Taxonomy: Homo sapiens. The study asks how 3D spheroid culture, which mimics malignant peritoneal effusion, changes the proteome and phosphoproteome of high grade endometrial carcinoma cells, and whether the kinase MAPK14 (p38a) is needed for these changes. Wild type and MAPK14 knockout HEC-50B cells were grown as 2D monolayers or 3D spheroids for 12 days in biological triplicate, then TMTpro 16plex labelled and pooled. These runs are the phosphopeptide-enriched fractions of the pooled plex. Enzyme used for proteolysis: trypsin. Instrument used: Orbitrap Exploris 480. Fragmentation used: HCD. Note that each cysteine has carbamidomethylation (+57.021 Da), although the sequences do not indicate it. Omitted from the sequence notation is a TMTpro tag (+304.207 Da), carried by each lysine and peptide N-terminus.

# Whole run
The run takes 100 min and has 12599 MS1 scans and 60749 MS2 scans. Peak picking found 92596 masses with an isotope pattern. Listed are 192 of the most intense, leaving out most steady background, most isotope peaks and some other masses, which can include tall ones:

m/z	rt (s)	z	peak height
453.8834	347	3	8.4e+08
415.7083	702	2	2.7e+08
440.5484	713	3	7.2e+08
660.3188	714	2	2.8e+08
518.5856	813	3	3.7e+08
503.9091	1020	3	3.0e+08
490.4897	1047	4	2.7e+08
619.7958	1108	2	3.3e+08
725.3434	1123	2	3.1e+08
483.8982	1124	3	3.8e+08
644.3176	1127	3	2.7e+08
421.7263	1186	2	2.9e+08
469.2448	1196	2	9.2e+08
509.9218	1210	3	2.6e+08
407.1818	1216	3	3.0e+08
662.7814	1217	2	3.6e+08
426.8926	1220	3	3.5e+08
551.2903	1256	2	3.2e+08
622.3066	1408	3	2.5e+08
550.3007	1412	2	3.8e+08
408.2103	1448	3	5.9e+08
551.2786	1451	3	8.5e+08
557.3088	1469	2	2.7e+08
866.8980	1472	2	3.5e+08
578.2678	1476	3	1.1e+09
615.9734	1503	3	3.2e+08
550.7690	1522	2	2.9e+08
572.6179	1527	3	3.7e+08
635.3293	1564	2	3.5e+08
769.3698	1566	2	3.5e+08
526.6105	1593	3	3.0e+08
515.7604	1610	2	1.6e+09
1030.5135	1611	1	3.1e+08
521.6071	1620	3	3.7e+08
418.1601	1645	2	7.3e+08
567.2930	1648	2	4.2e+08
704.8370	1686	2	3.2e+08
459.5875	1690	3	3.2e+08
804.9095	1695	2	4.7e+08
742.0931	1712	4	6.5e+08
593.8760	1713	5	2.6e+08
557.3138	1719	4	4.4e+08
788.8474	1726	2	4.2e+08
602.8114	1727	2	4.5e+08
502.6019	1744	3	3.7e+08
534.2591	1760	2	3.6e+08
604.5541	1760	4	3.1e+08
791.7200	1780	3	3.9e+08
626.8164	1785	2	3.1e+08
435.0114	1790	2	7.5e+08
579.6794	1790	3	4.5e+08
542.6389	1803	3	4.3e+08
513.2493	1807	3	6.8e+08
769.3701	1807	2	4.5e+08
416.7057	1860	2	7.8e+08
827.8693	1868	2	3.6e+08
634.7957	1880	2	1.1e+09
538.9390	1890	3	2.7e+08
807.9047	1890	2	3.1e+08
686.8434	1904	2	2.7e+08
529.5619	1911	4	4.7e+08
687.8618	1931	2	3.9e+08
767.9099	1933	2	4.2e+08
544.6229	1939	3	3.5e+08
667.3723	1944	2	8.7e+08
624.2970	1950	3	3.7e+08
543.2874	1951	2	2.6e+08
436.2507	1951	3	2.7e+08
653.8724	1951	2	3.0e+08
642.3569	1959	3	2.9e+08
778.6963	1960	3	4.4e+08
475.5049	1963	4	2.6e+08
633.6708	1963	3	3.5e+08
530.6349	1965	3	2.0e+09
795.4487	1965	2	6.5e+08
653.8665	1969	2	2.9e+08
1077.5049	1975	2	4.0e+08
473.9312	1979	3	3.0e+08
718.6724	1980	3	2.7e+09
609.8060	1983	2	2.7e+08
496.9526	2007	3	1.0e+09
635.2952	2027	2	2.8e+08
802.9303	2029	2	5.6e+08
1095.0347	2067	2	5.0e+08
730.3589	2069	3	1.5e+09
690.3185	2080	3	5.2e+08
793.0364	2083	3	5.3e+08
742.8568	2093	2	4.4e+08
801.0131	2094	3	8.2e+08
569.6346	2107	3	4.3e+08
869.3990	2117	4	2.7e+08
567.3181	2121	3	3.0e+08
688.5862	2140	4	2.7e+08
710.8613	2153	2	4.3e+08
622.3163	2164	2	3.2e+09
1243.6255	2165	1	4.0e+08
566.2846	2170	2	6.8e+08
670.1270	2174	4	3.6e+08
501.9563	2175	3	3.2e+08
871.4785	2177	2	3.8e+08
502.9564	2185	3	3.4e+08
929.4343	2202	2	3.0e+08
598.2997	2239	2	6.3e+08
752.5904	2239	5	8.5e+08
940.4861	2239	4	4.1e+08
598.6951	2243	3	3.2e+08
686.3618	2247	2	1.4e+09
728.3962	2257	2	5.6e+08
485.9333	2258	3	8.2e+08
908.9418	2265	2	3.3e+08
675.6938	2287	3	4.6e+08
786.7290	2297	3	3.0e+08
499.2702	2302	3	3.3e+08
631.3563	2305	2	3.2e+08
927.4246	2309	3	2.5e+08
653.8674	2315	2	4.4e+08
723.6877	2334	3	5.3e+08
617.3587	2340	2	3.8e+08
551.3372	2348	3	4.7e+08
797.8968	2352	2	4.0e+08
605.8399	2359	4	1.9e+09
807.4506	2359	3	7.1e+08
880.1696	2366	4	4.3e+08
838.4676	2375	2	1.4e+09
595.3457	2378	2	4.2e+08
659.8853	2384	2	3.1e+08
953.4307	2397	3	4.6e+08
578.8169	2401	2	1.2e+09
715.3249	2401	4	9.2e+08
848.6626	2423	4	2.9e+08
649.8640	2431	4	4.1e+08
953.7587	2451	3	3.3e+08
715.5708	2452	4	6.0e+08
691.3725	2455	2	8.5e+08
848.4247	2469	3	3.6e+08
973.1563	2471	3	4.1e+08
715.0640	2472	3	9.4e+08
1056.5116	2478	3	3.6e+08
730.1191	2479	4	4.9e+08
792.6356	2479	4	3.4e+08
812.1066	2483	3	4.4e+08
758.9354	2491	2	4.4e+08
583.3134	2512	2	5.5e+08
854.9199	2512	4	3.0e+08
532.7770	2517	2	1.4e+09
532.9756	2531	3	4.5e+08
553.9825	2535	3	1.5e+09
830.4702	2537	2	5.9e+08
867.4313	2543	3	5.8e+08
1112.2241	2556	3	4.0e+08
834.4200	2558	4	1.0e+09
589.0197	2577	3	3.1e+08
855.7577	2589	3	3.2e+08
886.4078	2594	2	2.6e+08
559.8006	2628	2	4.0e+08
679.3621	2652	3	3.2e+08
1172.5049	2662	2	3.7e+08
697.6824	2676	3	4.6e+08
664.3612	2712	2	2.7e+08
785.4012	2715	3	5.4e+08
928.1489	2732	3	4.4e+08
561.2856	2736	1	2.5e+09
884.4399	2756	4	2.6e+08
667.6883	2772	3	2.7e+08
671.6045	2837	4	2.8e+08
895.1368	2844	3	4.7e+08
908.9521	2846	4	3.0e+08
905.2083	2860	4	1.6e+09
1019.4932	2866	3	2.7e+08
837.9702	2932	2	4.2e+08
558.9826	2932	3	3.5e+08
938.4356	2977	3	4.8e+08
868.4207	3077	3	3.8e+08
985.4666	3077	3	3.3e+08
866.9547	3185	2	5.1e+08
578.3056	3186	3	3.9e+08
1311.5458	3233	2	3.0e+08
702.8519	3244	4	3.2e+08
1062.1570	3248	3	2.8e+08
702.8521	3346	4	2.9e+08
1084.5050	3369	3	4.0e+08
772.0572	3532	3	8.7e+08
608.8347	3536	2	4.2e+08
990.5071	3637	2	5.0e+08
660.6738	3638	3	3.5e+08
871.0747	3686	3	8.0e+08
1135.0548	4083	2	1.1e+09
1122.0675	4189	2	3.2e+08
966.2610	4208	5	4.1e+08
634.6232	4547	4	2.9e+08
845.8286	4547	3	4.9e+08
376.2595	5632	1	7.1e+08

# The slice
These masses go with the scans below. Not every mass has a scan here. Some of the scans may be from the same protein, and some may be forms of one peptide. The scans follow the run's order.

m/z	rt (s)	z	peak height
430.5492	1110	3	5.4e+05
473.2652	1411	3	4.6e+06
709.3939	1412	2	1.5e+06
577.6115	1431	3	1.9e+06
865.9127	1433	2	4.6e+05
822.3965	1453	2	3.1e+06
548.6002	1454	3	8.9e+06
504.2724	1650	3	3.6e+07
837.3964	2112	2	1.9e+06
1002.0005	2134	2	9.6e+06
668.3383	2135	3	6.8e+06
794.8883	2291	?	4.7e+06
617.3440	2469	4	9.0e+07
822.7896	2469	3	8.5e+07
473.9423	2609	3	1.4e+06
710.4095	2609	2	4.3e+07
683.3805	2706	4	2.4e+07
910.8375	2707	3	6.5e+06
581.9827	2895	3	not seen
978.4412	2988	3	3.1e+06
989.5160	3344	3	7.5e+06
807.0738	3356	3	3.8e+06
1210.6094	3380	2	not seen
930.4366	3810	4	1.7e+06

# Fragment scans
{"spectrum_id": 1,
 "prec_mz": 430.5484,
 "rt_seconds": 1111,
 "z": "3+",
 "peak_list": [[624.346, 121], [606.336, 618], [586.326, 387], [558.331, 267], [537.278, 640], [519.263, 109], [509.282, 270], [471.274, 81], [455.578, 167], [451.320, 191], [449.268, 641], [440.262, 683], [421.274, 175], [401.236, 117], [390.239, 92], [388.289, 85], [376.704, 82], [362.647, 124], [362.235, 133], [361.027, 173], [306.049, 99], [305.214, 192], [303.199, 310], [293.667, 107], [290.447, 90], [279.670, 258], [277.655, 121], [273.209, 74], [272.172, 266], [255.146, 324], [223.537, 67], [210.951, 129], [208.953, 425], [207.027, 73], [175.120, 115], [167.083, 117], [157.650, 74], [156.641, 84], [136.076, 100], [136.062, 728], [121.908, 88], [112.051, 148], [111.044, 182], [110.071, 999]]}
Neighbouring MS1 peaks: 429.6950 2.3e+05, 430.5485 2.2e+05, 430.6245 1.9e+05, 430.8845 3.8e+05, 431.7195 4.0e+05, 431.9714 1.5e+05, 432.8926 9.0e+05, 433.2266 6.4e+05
Fragment annotation:
ion	m/z
imm(H)	110.071
y4	440.262
b2	449.268
y6-H3PO4	606.336
b3	586.326
y2-NH3	255.146
y5-H3PO4	509.282
a3	558.331
y2	272.172
cleaved tag	305.214
a2	421.274
b1	362.235
y1	175.120
b3 2+	293.667
b5-H3PO4 2+	376.704
Ranking:
1. GSHPS[+79.9663]PAPR - 99%

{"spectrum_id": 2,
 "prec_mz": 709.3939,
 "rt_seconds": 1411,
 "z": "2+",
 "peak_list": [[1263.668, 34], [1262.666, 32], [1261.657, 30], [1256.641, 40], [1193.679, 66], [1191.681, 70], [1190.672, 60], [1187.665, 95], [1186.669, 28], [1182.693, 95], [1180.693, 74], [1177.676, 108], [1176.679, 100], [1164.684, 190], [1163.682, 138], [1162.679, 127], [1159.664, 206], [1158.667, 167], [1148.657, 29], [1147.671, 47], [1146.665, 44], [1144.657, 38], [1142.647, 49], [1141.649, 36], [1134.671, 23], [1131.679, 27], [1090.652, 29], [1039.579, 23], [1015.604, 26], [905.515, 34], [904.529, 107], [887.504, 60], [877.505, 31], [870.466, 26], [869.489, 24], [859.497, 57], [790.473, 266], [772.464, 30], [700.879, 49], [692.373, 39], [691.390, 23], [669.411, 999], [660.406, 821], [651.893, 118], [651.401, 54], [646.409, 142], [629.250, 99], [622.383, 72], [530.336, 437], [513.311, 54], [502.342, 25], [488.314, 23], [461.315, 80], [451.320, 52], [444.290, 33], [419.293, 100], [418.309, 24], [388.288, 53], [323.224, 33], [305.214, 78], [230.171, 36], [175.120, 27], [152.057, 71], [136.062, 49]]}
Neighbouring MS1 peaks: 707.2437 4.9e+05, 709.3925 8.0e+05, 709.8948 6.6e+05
Fragment annotation:
ion	m/z
precursor-H3PO4 2+	660.406
b2-H3PO4	530.336
y5	790.473
b1	461.315
cleaved tag	305.214
y3	622.383
y6-H3PO4	859.497
y1	451.320
precursor-NH3 2+	700.879
b6-H3PO4	869.489
Ranking:
1. RS[+79.9663]PAGNK - 95%

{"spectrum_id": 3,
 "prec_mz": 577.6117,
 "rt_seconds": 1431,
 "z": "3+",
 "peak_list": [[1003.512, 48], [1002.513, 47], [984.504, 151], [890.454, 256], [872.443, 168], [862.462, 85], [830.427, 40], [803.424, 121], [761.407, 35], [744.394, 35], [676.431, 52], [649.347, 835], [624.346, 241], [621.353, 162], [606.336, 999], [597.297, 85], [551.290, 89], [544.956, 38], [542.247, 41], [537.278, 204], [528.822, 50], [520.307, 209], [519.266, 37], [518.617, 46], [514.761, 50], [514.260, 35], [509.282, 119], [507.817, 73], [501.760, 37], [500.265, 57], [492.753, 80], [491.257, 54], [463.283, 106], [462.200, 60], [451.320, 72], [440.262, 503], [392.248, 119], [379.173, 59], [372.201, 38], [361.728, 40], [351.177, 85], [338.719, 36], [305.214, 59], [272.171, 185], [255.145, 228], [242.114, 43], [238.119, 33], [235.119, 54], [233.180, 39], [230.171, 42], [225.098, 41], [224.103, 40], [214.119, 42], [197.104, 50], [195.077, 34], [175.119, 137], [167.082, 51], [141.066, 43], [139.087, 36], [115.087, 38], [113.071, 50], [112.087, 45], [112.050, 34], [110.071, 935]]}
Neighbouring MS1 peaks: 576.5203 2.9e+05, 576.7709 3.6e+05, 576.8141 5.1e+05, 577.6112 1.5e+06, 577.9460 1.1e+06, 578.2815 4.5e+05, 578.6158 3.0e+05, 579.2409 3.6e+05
Relative to scan 1, the neutral mass is about 441.19 Da heavier. Shared peaks include scan 1's y1, y2 and y4. Moved by the same mass, divided by the ion's charge: that scan's b1 to 803.424 (b6 here), b2 to 890.454 (b7 here), b3 2+ to 514.260 (b8 2+ here).
Fragment annotation:
ion	m/z
y6-H3PO4	606.336
imm(H)	110.071
b4	649.347
y4	440.262
b7	890.454
y2-NH3	255.145
b3	520.307
y2	272.171
b7-H2O	872.443
a4	621.353
y10-H3PO4	984.504
y1	175.119
b6	803.424
y5-H3PO4	509.282
b1	392.248
b2	463.283
a7	862.462
b10-H3PO4 2+	597.297
y10-H3PO4 2+	492.753
internal PGSH	379.173
cleaved tag	305.214
internal HP	235.119
internal SH-CO	197.104
imm(R-NH3)	112.087
internal PGS	242.114
internal SH	225.098
internal PGS-H2O	224.103
y8-H3PO4	830.427
y7-H3PO4 2+	372.201
precursor-H3PO4 3+	544.956
b8 2+	514.260
Ranking:
1. SAGEPGSHPS[+79.9663]PAPR - 95%

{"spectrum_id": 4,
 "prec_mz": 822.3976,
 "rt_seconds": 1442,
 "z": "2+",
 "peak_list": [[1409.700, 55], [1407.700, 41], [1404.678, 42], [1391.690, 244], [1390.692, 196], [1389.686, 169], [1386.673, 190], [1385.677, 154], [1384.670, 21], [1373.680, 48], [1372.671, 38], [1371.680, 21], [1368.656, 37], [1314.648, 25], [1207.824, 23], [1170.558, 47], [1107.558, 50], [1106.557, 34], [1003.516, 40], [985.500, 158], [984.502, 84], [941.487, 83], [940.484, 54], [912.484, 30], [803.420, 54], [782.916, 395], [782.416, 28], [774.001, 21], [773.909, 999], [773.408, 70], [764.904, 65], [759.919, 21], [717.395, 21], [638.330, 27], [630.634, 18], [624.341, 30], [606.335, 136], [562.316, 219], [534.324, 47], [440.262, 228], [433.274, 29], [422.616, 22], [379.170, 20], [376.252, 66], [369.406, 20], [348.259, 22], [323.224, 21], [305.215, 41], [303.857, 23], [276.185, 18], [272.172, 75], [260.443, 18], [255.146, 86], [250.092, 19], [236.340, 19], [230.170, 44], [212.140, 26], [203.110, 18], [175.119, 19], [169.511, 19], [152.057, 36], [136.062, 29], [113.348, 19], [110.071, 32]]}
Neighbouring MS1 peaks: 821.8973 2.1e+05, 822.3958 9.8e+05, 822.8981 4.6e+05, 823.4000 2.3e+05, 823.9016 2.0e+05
Against scan 3, the neutral mass is about 87.03 Da lighter. Recurring here: that scan's y1, y2 and y4. Shifted by that mass: that scan's b2 to 376.252 (b1 here), b3 to 433.274 (b2 here), b4 to 562.316 (b3 here), b7 to 803.420 (b6 here).
Fragment annotation:
ion	m/z
y4	440.262
b3	562.316
y6-H3PO4	606.335
y2-NH3	255.146
y10-H3PO4	984.502
y2	272.172
precursor-H3PO4 2+	773.408
b1	376.252
b6	803.420
b7	940.484
a3	534.324
y12-H3PO4	1170.558
cleaved tag	305.215
b9-H3PO4	1106.557
imm(H)	110.071
a7	912.484
b2	433.274
a1	348.259
internal PGSH	379.170
y1	175.119
Ranking:
1. AGEPGSHPS[+79.9663]PAPR - 99%

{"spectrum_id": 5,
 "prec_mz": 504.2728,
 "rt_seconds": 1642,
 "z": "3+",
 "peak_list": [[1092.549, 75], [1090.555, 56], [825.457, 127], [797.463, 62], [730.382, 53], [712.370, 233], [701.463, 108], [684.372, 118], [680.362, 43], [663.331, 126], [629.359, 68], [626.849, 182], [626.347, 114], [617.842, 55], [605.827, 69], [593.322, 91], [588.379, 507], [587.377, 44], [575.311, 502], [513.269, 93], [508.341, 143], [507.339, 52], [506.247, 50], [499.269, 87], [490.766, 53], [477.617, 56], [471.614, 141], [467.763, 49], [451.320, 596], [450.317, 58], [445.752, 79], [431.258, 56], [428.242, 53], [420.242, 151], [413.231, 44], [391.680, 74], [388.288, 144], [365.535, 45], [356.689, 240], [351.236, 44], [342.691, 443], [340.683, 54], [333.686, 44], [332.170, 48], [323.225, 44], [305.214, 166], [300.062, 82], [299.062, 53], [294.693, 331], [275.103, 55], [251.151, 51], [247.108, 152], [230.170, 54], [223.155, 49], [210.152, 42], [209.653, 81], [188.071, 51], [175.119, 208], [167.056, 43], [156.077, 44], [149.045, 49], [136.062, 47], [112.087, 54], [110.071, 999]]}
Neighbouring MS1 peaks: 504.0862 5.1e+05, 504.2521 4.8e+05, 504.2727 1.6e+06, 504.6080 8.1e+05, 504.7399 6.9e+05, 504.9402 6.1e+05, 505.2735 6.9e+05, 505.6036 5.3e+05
Fragment annotation:
ion	m/z
imm(H)	110.071
y1	451.320
y2	588.379
b4-H3PO4	575.311
y2 2+	294.693
b5-H3PO4 2+	356.689
b5-H3PO4	712.370
cleaved tag	305.214
precursor-H3PO4 3+	471.614
b6-H3PO4	825.457
y3	701.463
b2-H3PO4	431.258
internal HL	251.151
internal HL-CO	223.155
b6-H3PO4 2+	413.231
y3 2+	351.236
Ranking:
1. GS[+79.9663]SGHLHK - 65%
2. GSS[+79.9663]GHLHK - 35%

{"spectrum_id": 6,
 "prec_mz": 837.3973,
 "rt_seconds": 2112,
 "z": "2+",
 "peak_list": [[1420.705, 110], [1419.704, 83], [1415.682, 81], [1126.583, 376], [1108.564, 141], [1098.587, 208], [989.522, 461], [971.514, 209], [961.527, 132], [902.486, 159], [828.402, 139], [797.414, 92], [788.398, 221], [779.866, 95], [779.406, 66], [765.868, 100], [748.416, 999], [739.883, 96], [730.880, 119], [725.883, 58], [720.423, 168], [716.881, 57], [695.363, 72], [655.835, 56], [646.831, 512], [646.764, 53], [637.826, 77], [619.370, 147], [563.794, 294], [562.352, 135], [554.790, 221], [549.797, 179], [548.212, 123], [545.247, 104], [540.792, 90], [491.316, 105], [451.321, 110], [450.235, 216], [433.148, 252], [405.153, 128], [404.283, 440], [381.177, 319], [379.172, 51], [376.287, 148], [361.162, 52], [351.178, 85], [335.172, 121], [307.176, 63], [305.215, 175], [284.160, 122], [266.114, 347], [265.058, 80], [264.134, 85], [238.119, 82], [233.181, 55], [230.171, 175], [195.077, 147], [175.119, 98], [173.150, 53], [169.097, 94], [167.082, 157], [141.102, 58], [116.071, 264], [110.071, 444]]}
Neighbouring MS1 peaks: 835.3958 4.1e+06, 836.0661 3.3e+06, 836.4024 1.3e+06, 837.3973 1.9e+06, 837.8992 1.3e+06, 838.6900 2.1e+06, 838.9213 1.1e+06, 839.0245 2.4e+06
Fragment annotation:
ion	m/z
b5	748.416
b11-H3PO4 2+	646.831
b8	989.522
imm(H)	110.071
b1	404.283
b9	1126.583
b9 2+	563.794
y1	116.071
y4-H2O	433.148
b9-H2O 2+	554.790
y5-H3PO4	450.235
b8-H2O	971.514
a9	1098.587
cleaved tag	305.215
a5	720.423
b7	902.486
a1	376.287
b4	619.370
b9-H2O	1108.564
b3	562.352
a8	961.527
y5	548.212
y3	284.160
b13-H3PO4 2+	730.880
b2	491.316
b13 2+	779.866
y2-H2O	169.097
internal PS[+79.9663]	265.058
b12-H3PO4 2+	695.363
internal PGSH	379.172
Ranking:
1. VSAGEPGSHPS[+79.9663]PAP - 99%

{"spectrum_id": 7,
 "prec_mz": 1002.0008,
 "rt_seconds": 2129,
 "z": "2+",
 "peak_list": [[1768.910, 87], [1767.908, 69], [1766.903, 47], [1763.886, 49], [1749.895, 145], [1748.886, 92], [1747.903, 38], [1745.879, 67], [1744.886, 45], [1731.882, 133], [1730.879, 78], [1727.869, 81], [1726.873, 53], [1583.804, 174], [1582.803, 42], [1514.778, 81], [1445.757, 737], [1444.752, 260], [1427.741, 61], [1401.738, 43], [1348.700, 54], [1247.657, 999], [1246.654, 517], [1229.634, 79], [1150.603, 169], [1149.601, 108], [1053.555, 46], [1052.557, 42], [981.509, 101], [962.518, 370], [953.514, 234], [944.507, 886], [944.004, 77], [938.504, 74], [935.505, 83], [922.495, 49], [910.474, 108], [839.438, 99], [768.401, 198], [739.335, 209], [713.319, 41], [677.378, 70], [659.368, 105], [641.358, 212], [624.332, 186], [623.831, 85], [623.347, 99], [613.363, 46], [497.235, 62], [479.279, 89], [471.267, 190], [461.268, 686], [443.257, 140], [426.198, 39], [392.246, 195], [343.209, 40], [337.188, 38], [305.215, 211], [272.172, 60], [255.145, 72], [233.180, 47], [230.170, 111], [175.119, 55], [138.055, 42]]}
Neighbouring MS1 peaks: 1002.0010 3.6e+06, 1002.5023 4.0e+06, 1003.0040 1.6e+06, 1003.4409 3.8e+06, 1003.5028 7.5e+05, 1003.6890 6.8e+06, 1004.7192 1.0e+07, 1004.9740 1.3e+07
Fragment annotation:
ion	m/z
b2-H3PO4	461.268
y13	1246.654
y15	1444.752
cleaved tag	305.215
b4-H2O	739.335
y7	768.401
b1	392.246
y4	471.267
y12	1149.601
y9	910.474
b4-H3PO4	659.368
y10	981.509
y8	839.438
y13 2+	623.831
y13-NH3	1229.634
y2-NH3	255.145
internal PAEQA	497.235
y2	272.172
y1	175.119
y11 13C	1053.555
y11	1052.557
y3	343.209
internal PAEQ	426.198
internal PPAA	337.188
Ranking:
1. SS[+79.9663]PTPPAAAAPAEQAPR - 98%

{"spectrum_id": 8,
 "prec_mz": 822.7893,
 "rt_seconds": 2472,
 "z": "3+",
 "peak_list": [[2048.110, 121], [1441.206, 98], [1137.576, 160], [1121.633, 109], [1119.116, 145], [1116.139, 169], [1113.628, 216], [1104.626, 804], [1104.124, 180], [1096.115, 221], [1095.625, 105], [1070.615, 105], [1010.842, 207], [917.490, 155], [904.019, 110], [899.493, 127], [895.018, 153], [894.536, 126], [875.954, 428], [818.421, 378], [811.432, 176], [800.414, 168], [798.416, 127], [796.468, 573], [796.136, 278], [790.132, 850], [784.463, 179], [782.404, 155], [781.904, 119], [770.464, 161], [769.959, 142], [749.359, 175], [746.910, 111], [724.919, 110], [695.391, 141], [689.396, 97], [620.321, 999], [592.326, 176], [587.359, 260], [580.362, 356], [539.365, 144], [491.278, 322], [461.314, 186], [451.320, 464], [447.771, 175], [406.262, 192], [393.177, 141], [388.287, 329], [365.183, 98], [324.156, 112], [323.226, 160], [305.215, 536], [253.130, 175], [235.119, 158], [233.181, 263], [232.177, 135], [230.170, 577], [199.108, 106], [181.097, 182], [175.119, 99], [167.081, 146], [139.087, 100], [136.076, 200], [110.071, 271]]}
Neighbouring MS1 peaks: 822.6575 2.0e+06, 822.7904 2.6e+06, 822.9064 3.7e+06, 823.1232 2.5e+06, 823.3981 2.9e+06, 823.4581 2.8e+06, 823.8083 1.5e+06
Fragment annotation:
ion	m/z
precursor-H3PO4 3+	790.132
cleaved tag	305.215
y1	451.320
y2	580.362
b3-H3PO4	587.359
b1	461.314
b11-H3PO4 2+	895.018
y3	695.391
b4	798.416
Ranking:
1. RGS[+79.9663]IGENQIKDEK - 99%

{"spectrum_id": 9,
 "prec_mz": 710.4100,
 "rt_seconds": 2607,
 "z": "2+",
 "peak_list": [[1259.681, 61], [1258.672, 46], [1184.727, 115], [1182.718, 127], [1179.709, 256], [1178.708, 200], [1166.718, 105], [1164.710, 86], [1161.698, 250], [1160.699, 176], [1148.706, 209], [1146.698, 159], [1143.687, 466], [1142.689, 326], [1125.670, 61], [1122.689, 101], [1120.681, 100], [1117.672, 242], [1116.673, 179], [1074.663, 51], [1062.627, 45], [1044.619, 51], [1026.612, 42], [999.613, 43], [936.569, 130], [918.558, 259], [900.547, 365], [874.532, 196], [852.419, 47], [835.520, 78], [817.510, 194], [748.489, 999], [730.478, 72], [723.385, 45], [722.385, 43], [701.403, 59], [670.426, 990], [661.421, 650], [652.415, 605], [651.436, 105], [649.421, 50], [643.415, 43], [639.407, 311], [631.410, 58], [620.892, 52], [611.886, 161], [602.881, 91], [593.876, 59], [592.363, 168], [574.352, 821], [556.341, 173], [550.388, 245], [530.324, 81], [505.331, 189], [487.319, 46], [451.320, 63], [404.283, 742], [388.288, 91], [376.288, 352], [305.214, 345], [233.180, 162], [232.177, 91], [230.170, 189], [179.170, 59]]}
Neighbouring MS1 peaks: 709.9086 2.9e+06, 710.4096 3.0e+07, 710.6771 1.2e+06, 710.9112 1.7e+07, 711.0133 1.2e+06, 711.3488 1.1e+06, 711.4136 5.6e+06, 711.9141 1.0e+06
Fragment annotation:
ion	m/z
y4	748.489
b3-H3PO4	574.352
b1	404.283
precursor-H3PO4 2+	661.421
a1	376.288
cleaved tag	305.214
y6-H3PO4	918.558
y2	550.388
y5-H3PO4	817.510
b2	505.331
y3	651.436
b6-H3PO4 2+	602.881
y4-H2O	730.478
precursor-H2O 2+	701.403
internal PTK	631.410
b5-H2O	852.419
b2-H2O	487.319
Ranking:
1. VTS[+79.9663]PTKV - 98%

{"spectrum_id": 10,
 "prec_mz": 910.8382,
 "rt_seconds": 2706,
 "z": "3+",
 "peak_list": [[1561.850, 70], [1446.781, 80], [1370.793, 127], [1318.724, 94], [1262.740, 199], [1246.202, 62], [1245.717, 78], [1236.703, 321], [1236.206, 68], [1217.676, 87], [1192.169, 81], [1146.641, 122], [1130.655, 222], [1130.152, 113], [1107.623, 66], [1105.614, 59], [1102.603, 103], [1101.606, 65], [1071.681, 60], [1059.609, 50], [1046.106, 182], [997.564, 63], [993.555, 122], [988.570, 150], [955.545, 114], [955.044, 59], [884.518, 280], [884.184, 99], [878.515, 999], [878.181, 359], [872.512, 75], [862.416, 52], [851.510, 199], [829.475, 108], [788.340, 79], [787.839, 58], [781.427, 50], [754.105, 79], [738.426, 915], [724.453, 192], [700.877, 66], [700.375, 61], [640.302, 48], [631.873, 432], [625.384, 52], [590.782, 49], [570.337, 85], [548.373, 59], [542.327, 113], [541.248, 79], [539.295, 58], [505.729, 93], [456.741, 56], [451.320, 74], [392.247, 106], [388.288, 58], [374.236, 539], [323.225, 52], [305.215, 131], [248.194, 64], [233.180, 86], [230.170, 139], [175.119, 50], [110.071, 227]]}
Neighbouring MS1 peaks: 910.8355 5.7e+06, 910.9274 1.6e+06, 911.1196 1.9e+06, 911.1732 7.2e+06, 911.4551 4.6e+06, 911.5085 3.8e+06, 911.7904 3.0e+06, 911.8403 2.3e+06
Fragment annotation:
ion	m/z
precursor-H3PO4 3+ 13C	878.515
y9 2+	631.873
precursor-H3PO4 3+	878.181
y16 2+ 13C	1130.655
y9	1262.740
y4	724.453
y14 2+	1046.106
y13-H2O 2+	988.570
cleaved tag	305.215
b8-H3PO4	1370.793
y7	993.555
b13-H3PO4 2+ 13C	955.545
y16 2+	1130.152
b3-H3PO4	542.327
internal PKPSD	829.475
y11-H2O	1446.781
y9-NH3	1245.717
y1	451.320
y12	1561.850
b5-H3PO4	1071.681
b13-H3PO4 2+	955.044
y3	625.384
y12 2+	781.427
b3	640.302
Ranking:
1. S[+79.9663]PAPKPSDLRPGDVSSK - 99%

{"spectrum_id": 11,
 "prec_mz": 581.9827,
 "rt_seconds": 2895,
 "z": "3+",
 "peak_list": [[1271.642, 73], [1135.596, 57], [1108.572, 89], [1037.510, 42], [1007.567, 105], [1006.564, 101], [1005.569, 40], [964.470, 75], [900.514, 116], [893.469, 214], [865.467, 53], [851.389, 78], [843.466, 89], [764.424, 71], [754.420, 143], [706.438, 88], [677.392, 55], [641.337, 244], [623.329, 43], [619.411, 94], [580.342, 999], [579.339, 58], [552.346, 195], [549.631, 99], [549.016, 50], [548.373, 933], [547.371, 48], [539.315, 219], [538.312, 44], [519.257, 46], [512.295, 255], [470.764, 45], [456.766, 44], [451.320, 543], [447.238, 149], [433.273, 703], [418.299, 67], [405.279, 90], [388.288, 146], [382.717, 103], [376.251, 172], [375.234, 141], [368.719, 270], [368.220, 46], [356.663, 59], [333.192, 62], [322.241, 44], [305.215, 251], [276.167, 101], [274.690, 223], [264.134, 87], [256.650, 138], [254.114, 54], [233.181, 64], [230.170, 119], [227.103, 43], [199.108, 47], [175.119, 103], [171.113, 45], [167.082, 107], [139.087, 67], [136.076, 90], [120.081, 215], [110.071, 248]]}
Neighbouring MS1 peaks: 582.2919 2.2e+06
Fragment annotation:
ion	m/z
b2	580.342
y2	548.373
b1	433.273
y1	451.320
cleaved tag	305.215
y2 2+	274.690
imm(F)	120.081
a2	552.346
y3	619.411
a1	405.279
b5-H3PO4	843.466
y4	706.438
b3	677.392
Ranking:
1. QFPPS[+79.9663]PSAPK - 99%

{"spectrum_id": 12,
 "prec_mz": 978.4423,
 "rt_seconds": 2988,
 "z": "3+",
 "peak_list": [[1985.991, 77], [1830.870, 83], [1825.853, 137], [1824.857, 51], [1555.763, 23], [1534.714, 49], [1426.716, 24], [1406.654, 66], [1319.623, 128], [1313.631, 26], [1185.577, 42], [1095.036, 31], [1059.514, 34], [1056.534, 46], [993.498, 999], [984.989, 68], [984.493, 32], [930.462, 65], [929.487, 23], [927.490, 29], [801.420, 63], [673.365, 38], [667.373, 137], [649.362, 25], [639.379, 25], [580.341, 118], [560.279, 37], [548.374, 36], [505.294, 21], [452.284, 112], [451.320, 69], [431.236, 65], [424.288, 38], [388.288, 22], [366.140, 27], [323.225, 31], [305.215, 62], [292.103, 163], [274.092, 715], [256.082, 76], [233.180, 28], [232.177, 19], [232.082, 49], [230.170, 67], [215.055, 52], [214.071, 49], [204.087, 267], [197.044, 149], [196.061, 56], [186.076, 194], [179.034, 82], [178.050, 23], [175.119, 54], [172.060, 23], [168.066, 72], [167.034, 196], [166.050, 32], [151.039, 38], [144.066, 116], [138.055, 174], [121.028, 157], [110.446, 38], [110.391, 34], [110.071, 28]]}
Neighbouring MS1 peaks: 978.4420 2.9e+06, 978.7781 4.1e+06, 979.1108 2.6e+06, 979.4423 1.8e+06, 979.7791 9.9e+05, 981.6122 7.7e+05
Fragment annotation:
ion	m/z
Y0 2+	993.498
NeuAc-H2O	274.092
HexNAc	204.087
HexNAc-H2O	186.076
HexNAc fragment	138.055
NeuAc	292.103
b3	667.373
y10	1319.623
b2	580.341
HexNAc fragment	144.066
b1	452.284
Y0	1985.991
HexNAc-2H2O	168.066
y11	1406.654
y7	930.462
y3	431.236
y6	801.420
cleaved tag	305.215
y1	175.119
y12	1534.714
b6	1056.534
b7	1185.577
a1	424.288
y5	673.365
y4	560.279
y8	1059.514
Y1 2+	1095.036
b5	927.490
HexHexNAc	366.140
b8	1313.631
a3	639.379
b3-H2O	649.362
b9	1426.716
b10	1555.763
Ranking:
1. FQS[+947.3230]PYEEQLEQQR - 90%

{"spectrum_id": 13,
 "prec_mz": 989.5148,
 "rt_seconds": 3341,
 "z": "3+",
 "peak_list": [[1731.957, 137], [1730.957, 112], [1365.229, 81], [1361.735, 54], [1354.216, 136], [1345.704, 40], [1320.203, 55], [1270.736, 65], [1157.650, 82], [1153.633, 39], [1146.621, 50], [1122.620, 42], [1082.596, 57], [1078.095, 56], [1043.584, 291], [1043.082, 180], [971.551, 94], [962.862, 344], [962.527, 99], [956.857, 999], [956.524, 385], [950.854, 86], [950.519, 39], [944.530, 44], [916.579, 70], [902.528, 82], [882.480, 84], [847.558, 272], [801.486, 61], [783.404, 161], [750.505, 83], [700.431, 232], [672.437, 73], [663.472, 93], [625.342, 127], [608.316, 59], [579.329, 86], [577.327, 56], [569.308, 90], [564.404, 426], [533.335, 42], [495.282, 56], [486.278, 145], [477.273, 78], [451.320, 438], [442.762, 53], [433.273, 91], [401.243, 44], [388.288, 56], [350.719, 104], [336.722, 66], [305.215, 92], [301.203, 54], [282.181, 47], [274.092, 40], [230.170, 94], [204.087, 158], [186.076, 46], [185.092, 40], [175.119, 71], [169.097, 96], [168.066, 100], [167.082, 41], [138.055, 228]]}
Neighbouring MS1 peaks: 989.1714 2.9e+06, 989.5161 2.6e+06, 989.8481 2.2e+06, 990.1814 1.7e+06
Fragment annotation:
ion	m/z
precursor-H3PO4 3+ 13C	956.857
precursor-H3PO4 3+	956.524
y23 2+ 13C	1043.584
y23 2+	1043.082
b5-H3PO4	783.404
y20 13C	1731.957
y7	625.342
y20	1730.957
cleaved tag	305.215
b8-H3PO4 2+	569.308
y10	882.480
y1	175.119
y7-NH3	608.316
y12	1082.596
b3	577.327
y13	1153.633
Ranking:
1. GSQHS[+79.9663]PTRPPVAAAAASLGSLPGPGAAR with an M+1 precursor - 90%

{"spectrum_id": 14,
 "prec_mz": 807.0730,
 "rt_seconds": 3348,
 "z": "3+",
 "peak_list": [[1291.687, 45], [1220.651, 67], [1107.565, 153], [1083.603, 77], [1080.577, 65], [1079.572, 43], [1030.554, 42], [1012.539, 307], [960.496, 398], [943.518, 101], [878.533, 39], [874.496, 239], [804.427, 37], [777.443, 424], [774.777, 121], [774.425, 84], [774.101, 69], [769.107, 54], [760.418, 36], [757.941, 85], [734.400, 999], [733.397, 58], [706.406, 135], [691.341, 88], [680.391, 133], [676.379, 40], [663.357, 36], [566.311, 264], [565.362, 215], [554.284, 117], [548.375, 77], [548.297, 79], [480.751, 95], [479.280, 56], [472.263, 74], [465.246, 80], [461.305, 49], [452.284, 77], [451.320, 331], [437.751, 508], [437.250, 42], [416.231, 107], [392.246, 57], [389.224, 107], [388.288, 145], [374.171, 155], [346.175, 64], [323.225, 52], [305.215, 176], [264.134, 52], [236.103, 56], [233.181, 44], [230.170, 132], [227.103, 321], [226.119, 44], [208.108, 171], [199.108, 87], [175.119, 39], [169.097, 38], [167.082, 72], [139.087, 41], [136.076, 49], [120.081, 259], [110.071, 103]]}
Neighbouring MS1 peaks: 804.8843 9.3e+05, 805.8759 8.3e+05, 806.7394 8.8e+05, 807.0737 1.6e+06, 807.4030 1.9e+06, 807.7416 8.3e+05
Fragment annotation:
ion	m/z
b5	734.400
y5 2+	437.751
y4	777.443
b7	960.496
y1	451.320
internal PE	227.103
b3	566.311
imm(F)	120.081
y5	874.496
y2	565.362
cleaved tag	305.215
internal PEF	374.171
b8	1107.565
a5	706.406
y3	680.391
y4 2+	389.224
y6-H3PO4	943.518
internal PE-CO	199.108
b3-H2O	548.297
y6-H3PO4 2+	472.263
b9	1220.651
b1	392.246
b2	479.280
b10	1291.687
a8	1079.572
y7-H3PO4	1030.554
internal PA	169.097
b4	663.357
y4-NH3	760.418
Ranking:
1. SSSPAPEFLASS[+79.9663]PPDNK - 98%

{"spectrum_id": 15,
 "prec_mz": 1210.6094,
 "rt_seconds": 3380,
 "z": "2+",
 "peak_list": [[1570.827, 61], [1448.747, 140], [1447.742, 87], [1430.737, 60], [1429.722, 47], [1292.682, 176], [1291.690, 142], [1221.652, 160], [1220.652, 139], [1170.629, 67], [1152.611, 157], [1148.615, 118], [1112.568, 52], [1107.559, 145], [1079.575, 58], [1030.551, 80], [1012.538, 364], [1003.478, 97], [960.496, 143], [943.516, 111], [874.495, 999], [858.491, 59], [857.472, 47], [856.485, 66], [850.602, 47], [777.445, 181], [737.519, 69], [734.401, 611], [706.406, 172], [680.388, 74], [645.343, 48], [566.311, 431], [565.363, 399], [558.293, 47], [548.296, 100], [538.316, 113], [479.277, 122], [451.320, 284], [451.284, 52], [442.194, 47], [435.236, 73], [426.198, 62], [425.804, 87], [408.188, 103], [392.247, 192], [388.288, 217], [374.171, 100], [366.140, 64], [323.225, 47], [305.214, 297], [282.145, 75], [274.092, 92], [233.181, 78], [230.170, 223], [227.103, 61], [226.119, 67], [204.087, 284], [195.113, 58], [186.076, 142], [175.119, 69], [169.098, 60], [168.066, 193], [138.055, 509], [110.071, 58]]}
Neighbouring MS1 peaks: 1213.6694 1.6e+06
Fragment annotation:
ion	m/z
y5	874.495
b5	734.401
b3	566.311
y2	565.363
cleaved tag	305.214
y1	451.320
b1	392.247
y4	777.445
a5	706.406
b9 13C	1221.652
b8	1107.559
b7	960.496
b10	1291.690
b12-H3PO4 13C	1448.747
b9	1220.652
b2	479.277
a3	538.316
y6-H3PO4	943.516
b3-H2O	548.296
internal PEF	374.171
b12-H3PO4	1447.742
y7-H3PO4	1030.551
y3	680.388
y5-H2O	856.485
internal PE	227.103
internal PA	169.098
a8	1079.575
internal PP	195.113
a2	451.284
y5-NH3	857.472
internal PEFLA	558.293
Ranking:
1. SSSPAPEFLASS[+79.9663]PPDNK with an M+1 precursor - 95%

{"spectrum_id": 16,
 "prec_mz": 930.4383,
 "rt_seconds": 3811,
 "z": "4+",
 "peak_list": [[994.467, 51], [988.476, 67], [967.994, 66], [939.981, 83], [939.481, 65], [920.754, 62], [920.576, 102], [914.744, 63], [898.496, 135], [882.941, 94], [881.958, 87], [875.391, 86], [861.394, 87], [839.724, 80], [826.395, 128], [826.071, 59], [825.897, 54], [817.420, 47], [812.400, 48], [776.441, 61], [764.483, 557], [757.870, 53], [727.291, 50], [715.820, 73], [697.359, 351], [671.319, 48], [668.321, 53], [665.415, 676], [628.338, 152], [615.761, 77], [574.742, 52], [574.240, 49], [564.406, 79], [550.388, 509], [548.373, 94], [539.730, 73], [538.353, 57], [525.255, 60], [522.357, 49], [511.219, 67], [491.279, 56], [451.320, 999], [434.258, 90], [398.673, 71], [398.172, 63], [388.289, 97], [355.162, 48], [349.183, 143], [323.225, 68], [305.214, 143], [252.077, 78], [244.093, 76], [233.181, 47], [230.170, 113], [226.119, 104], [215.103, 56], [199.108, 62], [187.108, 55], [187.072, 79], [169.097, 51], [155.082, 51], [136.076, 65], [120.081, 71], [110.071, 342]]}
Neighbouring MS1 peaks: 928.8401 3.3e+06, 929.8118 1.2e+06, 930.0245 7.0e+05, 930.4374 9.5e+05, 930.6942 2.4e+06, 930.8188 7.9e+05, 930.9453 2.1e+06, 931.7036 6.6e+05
Fragment annotation:
ion	m/z
y1	451.320
y3	665.415
y4	764.483
y2	550.388
b4-H3PO4	697.359
imm(H)	110.071
b3	628.338
cleaved tag	305.214
b4-H3PO4 2+	349.183
internal PQ	226.119
y6	920.576
b1	434.258
internal EG	187.072
internal GEG	244.093
b7 2+	539.730
b6 2+	511.219
imm(Y)	136.076
b4 2+	398.172
internal VD	215.103
b2	491.279
internal VD-CO	187.108
b8-H3PO4 2+ 13C	574.742
internal GP	155.082
b8-H3PO4 2+	574.240
internal PQE	355.162
Ranking:
1. EGHS[+79.9663]PEGS[+79.9663]TVTYHLLGPQEEGEGVVDVK - 70%
2. EGHS[+79.9663]PEGSTVT[+79.9663]YHLLGPQEEGEGVVDVK - 5%
3. EGHS[+79.9663]PEGST[+79.9663]VTYHLLGPQEEGEGVVDVK - 5%

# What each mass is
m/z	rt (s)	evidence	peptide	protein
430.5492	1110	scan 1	GSHPS[+79.9663]PAPR	FARP1
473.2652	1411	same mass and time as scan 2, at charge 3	RS[+79.9663]PAGNK	FARP1
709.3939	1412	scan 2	RS[+79.9663]PAGNK	FARP1
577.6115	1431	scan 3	SAGEPGSHPS[+79.9663]PAPR	FARP1
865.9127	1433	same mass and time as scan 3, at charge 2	SAGEPGSHPS[+79.9663]PAPR	FARP1
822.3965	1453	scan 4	AGEPGSHPS[+79.9663]PAPR	FARP1
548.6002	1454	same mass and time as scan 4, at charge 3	AGEPGSHPS[+79.9663]PAPR	FARP1
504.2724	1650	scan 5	GS[+79.9663]SGHLHK (site uncertain)	STK39
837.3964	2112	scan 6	VSAGEPGSHPS[+79.9663]PAP	FARP1
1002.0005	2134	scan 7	SS[+79.9663]PTPPAAAAPAEQAPR	GLCCI1
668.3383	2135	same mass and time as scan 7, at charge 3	SS[+79.9663]PTPPAAAAPAEQAPR	GLCCI1
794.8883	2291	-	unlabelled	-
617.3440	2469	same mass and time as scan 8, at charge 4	RGS[+79.9663]IGENQIKDEK	CALD1
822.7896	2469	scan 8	RGS[+79.9663]IGENQIKDEK	CALD1
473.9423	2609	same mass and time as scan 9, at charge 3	VTS[+79.9663]PTKV	CALD1 (or a close relative)
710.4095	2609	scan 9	VTS[+79.9663]PTKV	CALD1 (or a close relative)
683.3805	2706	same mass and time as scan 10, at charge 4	S[+79.9663]PAPKPSDLRPGDVSSK	CALD1 (or a close relative)
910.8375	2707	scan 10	S[+79.9663]PAPKPSDLRPGDVSSK	CALD1 (or a close relative)
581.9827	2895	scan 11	QFPPS[+79.9663]PSAPK	PEX14
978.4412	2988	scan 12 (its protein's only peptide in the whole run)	FQS[+947.3230]PYEEQLEQQR	GOLIM4 (rests on one peptide)
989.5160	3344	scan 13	GSQHS[+79.9663]PTRPPVAAAAASLGSLPGPGAAR with an M+1 precursor	GLCCI1
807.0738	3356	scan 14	SSSPAPEFLASS[+79.9663]PPDNK	FARP1
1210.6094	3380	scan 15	SSSPAPEFLASS[+79.9663]PPDNK with an M+1 precursor	FARP1
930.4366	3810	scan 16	EGHS[+79.9663]PEGS[+79.9663]TVTYHLLGPQEEGEGVVDVK (site uncertain)	PEX14

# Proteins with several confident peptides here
- Scans 1, 2, 3, 4, 6, 14 and 15: 6 peptides of FERM, ARHGEF and pleckstrin domain-containing protein 1 (FARP1, Q9Y4F1). These scans cover residues 417-438 and 861-877 of its 1045 residues.
- Scans 7 and 13: 2 peptides of Glucocorticoid-induced transcript 1 protein (GLCCI1, Q86VQ1). These scans cover residues 75-102 and 107-123 of its 547 residues.
- Scans 8, 9 and 10: 3 peptides of Isoform 4 of Caldesmon (CALD1, Q05682-4). These scans cover residues 200-212, 504-520 and 532-538 of its 538 residues. 2 of the peptides could also come from a close relative.
- Scans 11 and 16: 2 peptides of Peroxisomal membrane protein PEX14 (PEX14, O75381). These scans cover residues 228-237 and 279-306 of its 377 residues.